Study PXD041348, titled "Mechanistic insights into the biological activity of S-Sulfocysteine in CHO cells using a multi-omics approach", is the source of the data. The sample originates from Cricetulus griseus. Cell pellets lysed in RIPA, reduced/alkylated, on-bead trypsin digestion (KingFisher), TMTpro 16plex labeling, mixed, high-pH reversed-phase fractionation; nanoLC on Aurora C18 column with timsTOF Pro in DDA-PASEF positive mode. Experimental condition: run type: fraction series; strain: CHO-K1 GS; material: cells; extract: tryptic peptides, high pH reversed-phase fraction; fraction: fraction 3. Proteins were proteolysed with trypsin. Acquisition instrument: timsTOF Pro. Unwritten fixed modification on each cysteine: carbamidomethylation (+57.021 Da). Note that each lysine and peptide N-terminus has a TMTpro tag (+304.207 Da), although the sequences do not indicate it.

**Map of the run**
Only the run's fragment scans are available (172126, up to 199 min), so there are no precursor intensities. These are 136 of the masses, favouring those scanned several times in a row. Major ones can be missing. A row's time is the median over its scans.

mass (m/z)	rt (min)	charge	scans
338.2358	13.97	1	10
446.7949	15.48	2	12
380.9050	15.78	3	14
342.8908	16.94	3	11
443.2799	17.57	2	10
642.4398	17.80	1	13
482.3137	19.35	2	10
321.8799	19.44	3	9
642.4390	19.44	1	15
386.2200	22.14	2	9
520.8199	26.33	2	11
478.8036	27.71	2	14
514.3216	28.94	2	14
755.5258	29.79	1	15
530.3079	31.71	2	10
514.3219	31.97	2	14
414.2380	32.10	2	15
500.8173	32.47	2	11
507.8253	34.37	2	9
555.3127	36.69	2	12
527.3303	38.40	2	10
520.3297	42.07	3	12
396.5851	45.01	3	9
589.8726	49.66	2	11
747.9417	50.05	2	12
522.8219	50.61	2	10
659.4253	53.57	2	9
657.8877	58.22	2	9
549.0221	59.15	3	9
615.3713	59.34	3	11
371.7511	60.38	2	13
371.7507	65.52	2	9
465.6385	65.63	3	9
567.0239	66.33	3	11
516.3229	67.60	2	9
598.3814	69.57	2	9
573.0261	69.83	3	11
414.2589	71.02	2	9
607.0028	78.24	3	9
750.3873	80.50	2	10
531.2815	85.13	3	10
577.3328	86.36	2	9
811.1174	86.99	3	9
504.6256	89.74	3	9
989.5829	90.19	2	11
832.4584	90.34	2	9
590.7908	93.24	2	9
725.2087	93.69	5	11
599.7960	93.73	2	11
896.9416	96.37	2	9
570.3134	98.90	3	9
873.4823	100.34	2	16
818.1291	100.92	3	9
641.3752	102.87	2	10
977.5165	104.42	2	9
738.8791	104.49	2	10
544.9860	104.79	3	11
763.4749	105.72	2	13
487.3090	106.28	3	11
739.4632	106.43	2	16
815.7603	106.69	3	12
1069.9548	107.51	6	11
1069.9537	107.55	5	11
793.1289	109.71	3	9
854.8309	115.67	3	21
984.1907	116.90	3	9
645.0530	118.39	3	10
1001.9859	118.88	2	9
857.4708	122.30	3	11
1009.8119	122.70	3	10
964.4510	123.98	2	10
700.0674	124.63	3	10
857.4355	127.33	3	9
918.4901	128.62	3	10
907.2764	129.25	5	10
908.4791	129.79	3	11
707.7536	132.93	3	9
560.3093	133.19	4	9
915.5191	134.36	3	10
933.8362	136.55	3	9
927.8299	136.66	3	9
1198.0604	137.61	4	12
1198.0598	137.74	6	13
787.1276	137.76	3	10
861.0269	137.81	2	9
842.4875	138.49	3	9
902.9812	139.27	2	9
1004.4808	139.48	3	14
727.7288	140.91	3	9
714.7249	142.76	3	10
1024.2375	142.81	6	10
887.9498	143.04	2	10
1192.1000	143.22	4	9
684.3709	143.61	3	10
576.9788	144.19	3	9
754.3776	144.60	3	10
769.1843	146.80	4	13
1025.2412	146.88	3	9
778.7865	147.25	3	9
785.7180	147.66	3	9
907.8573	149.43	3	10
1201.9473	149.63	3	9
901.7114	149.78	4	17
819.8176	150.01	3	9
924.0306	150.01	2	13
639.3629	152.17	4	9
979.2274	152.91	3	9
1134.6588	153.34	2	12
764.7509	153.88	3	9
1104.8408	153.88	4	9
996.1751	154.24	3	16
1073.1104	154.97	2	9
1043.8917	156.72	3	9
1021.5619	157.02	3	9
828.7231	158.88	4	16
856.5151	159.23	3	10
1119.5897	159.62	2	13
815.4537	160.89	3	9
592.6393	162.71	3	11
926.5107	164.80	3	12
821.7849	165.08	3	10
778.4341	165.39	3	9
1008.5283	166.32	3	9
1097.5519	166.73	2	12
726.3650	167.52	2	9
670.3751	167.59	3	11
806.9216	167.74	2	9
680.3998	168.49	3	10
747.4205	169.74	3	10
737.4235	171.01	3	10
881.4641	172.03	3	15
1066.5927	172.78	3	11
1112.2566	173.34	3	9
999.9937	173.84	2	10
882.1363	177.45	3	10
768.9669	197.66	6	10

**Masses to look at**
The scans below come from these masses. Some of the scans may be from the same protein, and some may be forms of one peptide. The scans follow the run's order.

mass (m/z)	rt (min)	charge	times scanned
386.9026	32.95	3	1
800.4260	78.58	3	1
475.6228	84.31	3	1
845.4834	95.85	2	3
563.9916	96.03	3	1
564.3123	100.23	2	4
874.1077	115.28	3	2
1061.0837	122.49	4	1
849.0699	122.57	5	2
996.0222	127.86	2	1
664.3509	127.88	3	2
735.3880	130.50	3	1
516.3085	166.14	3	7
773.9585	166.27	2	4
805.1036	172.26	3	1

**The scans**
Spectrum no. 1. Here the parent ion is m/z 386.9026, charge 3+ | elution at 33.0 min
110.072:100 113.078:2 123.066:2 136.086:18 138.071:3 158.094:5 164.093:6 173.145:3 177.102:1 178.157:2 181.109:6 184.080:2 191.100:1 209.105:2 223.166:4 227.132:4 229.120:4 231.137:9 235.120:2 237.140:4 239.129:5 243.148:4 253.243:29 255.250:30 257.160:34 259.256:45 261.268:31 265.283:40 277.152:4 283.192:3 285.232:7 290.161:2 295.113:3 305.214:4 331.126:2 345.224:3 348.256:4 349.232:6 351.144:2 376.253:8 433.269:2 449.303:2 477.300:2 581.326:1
Proposed peptide: ATTVHAVR
Estimated confidence: 80%
Protein: lysophospholipase (Pnpla6, A0A9J7JI58), if the peptide is right
Annotated peaks: 345.22 y3; 376.25 b1; 477.30 b2; 158.09 y1-NH3; 257.16 y2-NH3; 348.26 a1; 449.30 a2; 110.07 imm. H; 305.21 intact tag

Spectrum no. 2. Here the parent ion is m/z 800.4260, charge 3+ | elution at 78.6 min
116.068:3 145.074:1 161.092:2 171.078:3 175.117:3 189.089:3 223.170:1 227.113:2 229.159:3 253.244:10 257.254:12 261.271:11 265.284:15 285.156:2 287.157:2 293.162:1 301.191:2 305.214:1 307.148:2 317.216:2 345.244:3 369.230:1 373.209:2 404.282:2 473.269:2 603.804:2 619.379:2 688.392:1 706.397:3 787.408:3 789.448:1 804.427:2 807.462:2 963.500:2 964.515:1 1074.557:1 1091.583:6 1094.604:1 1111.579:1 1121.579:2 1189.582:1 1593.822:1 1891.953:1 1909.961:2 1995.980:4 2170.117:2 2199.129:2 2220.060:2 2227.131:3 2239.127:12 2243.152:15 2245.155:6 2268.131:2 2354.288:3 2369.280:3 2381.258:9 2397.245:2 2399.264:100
Proposed peptide: VSQSTSSLVDTSVSTTSRPR
Estimated confidence: 90%
Protein: lysophospholipase (Pnpla6, A0A9J7JI58)
Annotated peaks: 175.12 y1; 804.43 y7; 1091.58 y10; 603.80 y11++; 1995.98 y19; 404.28 b1; 619.38 b3; 706.40 b4; 807.46 b5; 1094.60 b8; 787.41 y7-NH3; 1074.56 y10-NH3; 1189.58 y11-NH3; 1891.95 y18-NH3; 688.39 b4-H2O; 789.45 b5-H2O; 963.50 b7-H2O; 2399.26 parent; 305.21 intact tag

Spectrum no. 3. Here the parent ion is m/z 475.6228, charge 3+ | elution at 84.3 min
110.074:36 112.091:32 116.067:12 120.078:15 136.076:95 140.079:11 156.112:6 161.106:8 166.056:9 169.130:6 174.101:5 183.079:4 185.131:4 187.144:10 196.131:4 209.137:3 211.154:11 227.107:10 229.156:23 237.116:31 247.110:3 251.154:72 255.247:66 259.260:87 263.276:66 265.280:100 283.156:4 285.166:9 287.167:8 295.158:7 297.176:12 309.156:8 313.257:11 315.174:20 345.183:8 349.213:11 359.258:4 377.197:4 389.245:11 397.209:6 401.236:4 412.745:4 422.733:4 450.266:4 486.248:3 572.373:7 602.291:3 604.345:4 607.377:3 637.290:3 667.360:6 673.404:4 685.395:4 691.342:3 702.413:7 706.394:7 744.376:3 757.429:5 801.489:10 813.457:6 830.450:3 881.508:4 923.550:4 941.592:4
Proposed peptide: YRVEALTLR
Estimated confidence: 55%
Protein: GPI-anchor transamidase component GPAA1 (Gpaa1, A0A9J7FKP5), if the peptide is right
Annotated peaks: 389.25 y3; 702.41 y6; 801.49 y7; 685.40 y6-NH3; 136.08 imm. Y

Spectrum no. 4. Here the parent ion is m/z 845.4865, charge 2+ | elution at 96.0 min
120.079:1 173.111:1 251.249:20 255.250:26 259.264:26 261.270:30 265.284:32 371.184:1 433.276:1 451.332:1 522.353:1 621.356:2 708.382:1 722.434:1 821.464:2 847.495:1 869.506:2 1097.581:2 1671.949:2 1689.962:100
Proposed peptide: QTSSIFEAAK
Estimated confidence: 90%
Protein: lysophospholipase (Pnpla6, A0A9J7JI58)
Annotated peaks: 522.35 y2; 722.43 y4; 869.51 y5; 433.28 b1; 621.36 b3; 708.38 b4; 821.46 b5; 1097.58 b7; 1689.96 parent; 120.08 imm. F

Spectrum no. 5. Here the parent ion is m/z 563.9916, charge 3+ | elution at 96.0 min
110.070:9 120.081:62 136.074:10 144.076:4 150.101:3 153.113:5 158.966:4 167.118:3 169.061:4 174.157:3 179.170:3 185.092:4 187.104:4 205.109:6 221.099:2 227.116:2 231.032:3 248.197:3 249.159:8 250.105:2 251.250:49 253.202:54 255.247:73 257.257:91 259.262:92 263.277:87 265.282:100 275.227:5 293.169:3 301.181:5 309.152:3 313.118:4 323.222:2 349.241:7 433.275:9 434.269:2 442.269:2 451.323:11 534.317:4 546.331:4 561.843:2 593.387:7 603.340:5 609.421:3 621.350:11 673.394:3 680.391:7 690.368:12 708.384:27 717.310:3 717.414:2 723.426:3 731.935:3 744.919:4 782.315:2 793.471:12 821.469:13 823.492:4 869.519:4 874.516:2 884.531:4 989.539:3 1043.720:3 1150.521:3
The same neutral mass as scan 4, in a different charge state and at about the same time. Shared peaks include scan 4's b1, b3, b4, b5 and y5.
Proposed peptide: QTSSIFEAAK
Estimated confidence: 99%
Protein: lysophospholipase (Pnpla6, A0A9J7JI58)
Annotated peaks: 451.32 y1; 593.39 y3; 869.52 y5; 433.28 b1; 534.32 b2; 621.35 b3; 708.38 b4; 821.47 b5; 603.34 b3-H2O; 690.37 b4-H2O; 680.39 a4; 793.47 a5; 120.08 imm. F

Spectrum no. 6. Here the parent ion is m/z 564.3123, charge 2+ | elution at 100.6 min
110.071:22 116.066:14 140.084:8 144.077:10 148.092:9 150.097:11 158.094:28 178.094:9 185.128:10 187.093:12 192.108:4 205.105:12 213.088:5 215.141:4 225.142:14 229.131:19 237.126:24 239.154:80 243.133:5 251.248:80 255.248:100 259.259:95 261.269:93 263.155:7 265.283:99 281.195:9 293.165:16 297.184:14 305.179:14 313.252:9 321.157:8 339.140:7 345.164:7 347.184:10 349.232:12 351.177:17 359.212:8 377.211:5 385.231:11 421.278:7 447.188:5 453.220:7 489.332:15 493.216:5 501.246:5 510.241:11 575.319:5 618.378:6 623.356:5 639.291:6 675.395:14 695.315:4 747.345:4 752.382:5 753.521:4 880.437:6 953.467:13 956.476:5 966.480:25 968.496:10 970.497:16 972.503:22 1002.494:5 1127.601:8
Proposed peptide: ALEGMFR
Estimated confidence: 90%
Protein: GPI-anchor transamidase component GPAA1 (Gpaa1, A0A9J7FKP5)
Annotated peaks: 453.22 y3; 510.24 y4; 639.29 y5; 752.38 y6; 489.33 b2; 618.38 b3; 675.40 b4; 158.09 y1-NH3; 493.22 y4-NH3

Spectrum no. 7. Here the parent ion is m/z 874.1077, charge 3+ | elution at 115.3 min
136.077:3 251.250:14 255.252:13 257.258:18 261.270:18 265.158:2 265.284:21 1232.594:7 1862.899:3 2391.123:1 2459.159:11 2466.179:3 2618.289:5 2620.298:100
Proposed peptide: SSSYCEYLRPSIDCFK
Estimated confidence: 60%
Protein: lysophospholipase (Pnpla6, A0A9J7JI58), if the peptide is right
Annotated peaks: 1862.90 b13; 2620.30 parent; 136.08 imm. Y

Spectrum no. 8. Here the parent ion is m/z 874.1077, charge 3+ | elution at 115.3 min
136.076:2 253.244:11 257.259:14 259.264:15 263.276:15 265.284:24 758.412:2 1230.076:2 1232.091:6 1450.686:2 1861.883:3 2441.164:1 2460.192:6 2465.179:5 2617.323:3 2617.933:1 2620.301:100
Proposed peptide: SSSYCEYLRPSIDCFK
Estimated confidence: 60%
Protein: lysophospholipase (Pnpla6, A0A9J7JI58), if the peptide is right
Annotated peaks: 758.41 y3; 1450.69 b9; 2620.30 parent; 136.08 imm. Y

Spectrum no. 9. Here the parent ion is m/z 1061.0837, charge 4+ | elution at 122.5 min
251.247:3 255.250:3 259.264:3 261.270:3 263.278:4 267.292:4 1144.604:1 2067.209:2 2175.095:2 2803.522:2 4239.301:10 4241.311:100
Proposed peptide: ETSGRPPDPTGAPLPGPAGDPVKPTSLEAPSAPLLSR
Estimated confidence: 60%
Protein: lysophospholipase (Pnpla6, A0A9J7JI58), if the peptide is right
Annotated peaks: 2067.21 y17; 1144.60 b8; 2175.10 b20; 2803.52 b23; 4241.31 parent

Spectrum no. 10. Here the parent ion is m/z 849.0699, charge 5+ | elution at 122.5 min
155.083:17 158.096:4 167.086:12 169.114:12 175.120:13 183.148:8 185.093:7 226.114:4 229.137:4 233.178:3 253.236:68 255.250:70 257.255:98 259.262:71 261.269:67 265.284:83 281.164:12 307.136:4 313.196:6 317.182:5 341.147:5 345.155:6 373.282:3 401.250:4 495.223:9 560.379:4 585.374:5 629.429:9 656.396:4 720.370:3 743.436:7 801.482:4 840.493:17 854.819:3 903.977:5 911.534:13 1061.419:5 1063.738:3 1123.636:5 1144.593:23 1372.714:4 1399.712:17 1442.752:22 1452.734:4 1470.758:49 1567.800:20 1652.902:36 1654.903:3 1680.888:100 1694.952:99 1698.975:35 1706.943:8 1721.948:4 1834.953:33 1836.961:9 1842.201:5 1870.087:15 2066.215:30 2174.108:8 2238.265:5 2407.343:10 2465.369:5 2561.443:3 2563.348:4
Proposed peptide: ETSGRPPDPTGAPLPGPAGDPVKPTSLEAPSAPLLSR
Estimated confidence: 90%
Protein: lysophospholipase (Pnpla6, A0A9J7JI58)
Annotated peaks: 175.12 y1; 585.37 y5; 656.40 y6; 743.44 y7; 840.49 y8; 911.53 y9; 2407.34 y21; 2561.44 y23; 1144.59 b8; 1399.71 b11; 1470.76 b12; 1567.80 b13; 1680.89 b14; 1834.95 b16; 1694.95 y32-H2O++; 1452.73 b12-H2O; 1442.75 a12; 1652.90 a14; 341.15 int. PAGD; 495.22 int. PGPAGD; 629.43 int. PVK

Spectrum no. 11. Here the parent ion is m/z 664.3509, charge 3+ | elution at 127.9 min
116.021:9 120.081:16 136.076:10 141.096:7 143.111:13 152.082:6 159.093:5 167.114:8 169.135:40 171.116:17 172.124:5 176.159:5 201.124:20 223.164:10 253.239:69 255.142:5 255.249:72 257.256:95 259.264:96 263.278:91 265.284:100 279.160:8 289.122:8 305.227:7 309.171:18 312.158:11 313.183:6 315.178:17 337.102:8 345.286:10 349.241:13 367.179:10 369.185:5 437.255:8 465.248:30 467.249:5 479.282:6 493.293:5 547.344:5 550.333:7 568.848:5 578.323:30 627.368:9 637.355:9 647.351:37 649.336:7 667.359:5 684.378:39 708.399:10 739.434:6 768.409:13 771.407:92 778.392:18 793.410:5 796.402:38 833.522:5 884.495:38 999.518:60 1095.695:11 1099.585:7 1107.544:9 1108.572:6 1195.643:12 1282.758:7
Proposed peptide: CISMPVDISGLQGGPR
Estimated confidence: 99%
Protein: lysophospholipase (Pnpla6, A0A9J7JI58)
Annotated peaks: 627.37 y6; 684.38 y7; 771.41 y8; 884.50 y9; 999.52 y10; 1195.64 y12; 465.25 b1; 578.32 b2; 796.40 b4; 1107.54 b7; 255.14 y2-NH3; 369.19 y4-NH3; 667.36 y7-NH3; 647.35 b3-H2O; 778.39 b4-H2O; 437.26 a1; 550.33 a2; 637.36 a3; 768.41 a4; 312.16 int. PVD

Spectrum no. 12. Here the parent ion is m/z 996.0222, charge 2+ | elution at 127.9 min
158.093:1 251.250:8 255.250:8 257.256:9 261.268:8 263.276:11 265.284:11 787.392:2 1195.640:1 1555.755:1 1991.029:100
Proposed peptide: CISMPVDISGLQGGPR
Estimated confidence: 60%
Protein: lysophospholipase (Pnpla6, A0A9J7JI58), if the peptide is right
Annotated peaks: 1195.64 y12; 158.09 y1-NH3; 1991.03 parent

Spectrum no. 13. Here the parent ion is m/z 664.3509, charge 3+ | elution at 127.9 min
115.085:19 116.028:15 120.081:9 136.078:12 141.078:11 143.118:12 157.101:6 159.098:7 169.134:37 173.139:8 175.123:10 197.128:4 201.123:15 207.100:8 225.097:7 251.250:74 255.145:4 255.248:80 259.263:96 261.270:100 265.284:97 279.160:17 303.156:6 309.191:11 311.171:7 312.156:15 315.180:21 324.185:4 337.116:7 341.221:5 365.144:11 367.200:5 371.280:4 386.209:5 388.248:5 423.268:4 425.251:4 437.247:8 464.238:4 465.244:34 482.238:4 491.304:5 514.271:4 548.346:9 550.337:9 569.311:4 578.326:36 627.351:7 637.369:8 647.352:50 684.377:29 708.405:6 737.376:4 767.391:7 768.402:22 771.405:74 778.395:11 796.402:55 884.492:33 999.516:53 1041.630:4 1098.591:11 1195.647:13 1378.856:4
The same precursor as scan 11 and at about the same time. The peaks in common include that scan's b1, b2, b4, y7, y8, y9, y10 and y12.
Proposed peptide: CISMPVDISGLQGGPR
Estimated confidence: 99%
Protein: lysophospholipase (Pnpla6, A0A9J7JI58)
Annotated peaks: 386.21 y4; 514.27 y5; 627.35 y6; 684.38 y7; 771.41 y8; 884.49 y9; 999.52 y10; 1098.59 y11; 1195.65 y12; 465.24 b1; 578.33 b2; 796.40 b4; 255.15 y2-NH3; 647.35 b3-H2O; 778.40 b4-H2O; 437.25 a1; 550.34 a2; 637.37 a3; 768.40 a4; 312.16 int. PVD

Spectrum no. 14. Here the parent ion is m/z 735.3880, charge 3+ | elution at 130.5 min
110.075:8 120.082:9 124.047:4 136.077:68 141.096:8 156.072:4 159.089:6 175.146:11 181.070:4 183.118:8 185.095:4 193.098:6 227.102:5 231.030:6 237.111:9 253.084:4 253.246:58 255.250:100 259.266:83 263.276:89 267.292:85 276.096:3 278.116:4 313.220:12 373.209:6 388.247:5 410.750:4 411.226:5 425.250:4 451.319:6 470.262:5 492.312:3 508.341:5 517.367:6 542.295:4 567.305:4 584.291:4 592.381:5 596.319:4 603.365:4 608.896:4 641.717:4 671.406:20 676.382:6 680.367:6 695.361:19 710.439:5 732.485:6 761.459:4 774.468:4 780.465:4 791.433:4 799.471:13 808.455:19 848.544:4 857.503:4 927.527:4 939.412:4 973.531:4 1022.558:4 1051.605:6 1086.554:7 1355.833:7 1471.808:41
Proposed peptide: FDQIYDVGYQYGK
Estimated confidence: 99%
Protein: lysophospholipase (Pnpla6, A0A9J7JI58)
Annotated peaks: 451.32 y1; 508.34 y2; 671.41 y3; 799.47 y4; 567.31 b2; 695.36 b3; 808.46 b4; 1086.55 b6; 791.43 b4-NH3; 120.08 imm. F; 136.08 imm. Y

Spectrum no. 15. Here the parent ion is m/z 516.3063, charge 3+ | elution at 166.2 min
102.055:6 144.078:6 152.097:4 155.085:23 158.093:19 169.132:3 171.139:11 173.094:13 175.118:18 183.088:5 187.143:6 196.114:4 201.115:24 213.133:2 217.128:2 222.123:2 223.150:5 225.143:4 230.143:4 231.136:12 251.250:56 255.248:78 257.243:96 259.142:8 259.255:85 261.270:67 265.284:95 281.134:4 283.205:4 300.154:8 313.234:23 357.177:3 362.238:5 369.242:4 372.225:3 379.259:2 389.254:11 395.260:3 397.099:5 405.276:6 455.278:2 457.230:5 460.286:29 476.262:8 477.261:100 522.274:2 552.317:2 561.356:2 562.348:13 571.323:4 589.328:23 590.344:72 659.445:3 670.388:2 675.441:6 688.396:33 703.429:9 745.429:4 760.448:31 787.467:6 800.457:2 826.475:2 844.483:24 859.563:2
Proposed peptide: GDLIGVVEALTR
Estimated confidence: 99%
Protein: lysophospholipase (Pnpla6, A0A9J7JI58)
Annotated peaks: 175.12 y1; 460.29 y4; 589.33 y5; 688.40 y6; 787.47 y7; 844.48 y8; 362.24 b1; 477.26 b2; 590.34 b3; 703.43 b4; 760.45 b5; 158.09 y1-NH3; 259.14 y2-NH3; 372.23 y3-NH3; 571.32 y5-H2O; 670.39 y6-H2O; 826.48 y8-H2O; 562.35 a3; 300.15 int. VEA; 102.06 imm. E

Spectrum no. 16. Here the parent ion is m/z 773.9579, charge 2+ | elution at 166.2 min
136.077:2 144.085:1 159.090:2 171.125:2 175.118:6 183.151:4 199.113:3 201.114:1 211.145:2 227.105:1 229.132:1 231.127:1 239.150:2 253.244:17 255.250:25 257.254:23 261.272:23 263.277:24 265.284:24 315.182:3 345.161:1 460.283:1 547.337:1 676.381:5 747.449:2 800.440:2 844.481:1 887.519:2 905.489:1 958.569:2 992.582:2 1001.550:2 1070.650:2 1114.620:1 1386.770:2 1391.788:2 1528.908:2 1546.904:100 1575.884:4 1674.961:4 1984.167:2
Same neutral mass as scan 15, in a different charge state and at about the same time. The peaks in common include scan 15's y1, y4 and y8.
Proposed peptide: GDLIGVVEALTR
Estimated confidence: 80%
Protein: lysophospholipase (Pnpla6, A0A9J7JI58), if the peptide is right
Annotated peaks: 175.12 y1; 460.28 y4; 844.48 y8; 1070.65 y10; 1546.90 parent

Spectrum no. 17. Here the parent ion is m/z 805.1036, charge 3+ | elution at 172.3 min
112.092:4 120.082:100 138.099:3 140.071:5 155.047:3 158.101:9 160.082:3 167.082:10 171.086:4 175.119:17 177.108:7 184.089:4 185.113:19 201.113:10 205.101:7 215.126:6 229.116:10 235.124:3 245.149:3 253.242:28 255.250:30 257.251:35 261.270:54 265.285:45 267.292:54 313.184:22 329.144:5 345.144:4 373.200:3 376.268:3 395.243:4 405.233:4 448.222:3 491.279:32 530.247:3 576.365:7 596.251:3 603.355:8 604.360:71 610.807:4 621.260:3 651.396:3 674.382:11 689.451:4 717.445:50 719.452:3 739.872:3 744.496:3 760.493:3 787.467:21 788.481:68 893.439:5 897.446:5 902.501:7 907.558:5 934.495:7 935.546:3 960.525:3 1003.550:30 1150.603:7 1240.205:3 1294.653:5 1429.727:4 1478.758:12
Proposed peptide: ADILAFPSSGFTDLAEIVSR
Estimated confidence: 99%
Protein: lysophospholipase (Pnpla6, A0A9J7JI58)
Annotated peaks: 175.12 y1; 603.36 y5; 674.38 y6; 787.47 y7; 902.50 y8; 1003.55 y9; 1150.60 y10; 1294.65 y12; 1478.76 y14; 739.87 y14++; 491.28 b2; 604.36 b3; 717.45 b4; 788.48 b5; 935.55 b6; 576.37 a3; 689.45 a4; 760.49 a5; 907.56 a6; 229.12 int. DI; 329.14 int. PSSG; 120.08 imm. F

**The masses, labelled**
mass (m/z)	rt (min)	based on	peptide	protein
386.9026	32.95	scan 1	ATTVHAVR (uncertain)	Pnpla6, if the peptide is right
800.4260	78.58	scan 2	VSQSTSSLVDTSVSTTSRPR	Pnpla6
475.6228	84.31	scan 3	YRVEALTLR (uncertain)	Gpaa1, if the peptide is right
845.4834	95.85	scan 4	QTSSIFEAAK	Pnpla6
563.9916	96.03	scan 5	QTSSIFEAAK	Pnpla6
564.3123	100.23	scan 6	ALEGMFR	Gpaa1
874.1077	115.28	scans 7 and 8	SSSYCEYLRPSIDCFK (uncertain)	Pnpla6, if the peptide is right
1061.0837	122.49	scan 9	ETSGRPPDPTGAPLPGPAGDPVKPTSLEAPSAPLLSR (uncertain)	Pnpla6, if the peptide is right
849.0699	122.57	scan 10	ETSGRPPDPTGAPLPGPAGDPVKPTSLEAPSAPLLSR	Pnpla6
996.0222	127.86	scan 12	CISMPVDISGLQGGPR (uncertain)	Pnpla6, if the peptide is right
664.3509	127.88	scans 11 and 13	CISMPVDISGLQGGPR	Pnpla6
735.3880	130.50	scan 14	FDQIYDVGYQYGK	Pnpla6
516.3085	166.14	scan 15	GDLIGVVEALTR	Pnpla6
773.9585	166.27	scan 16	GDLIGVVEALTR (uncertain)	Pnpla6, if the peptide is right
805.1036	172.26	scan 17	ADILAFPSSGFTDLAEIVSR	Pnpla6

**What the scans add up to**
- Scans 2, 4, 5, 10, 11, 13, 14, 15 and 17: 7 peptides of lysophospholipase (Pnpla6, A0A9J7JI58). These scans cover residues 99-118, 366-418, 485-494, 679-690, 1223-1235 and 1265-1284 of its 1355 residues. Scans 1, 7, 8, 9, 12 and 16 may belong here too.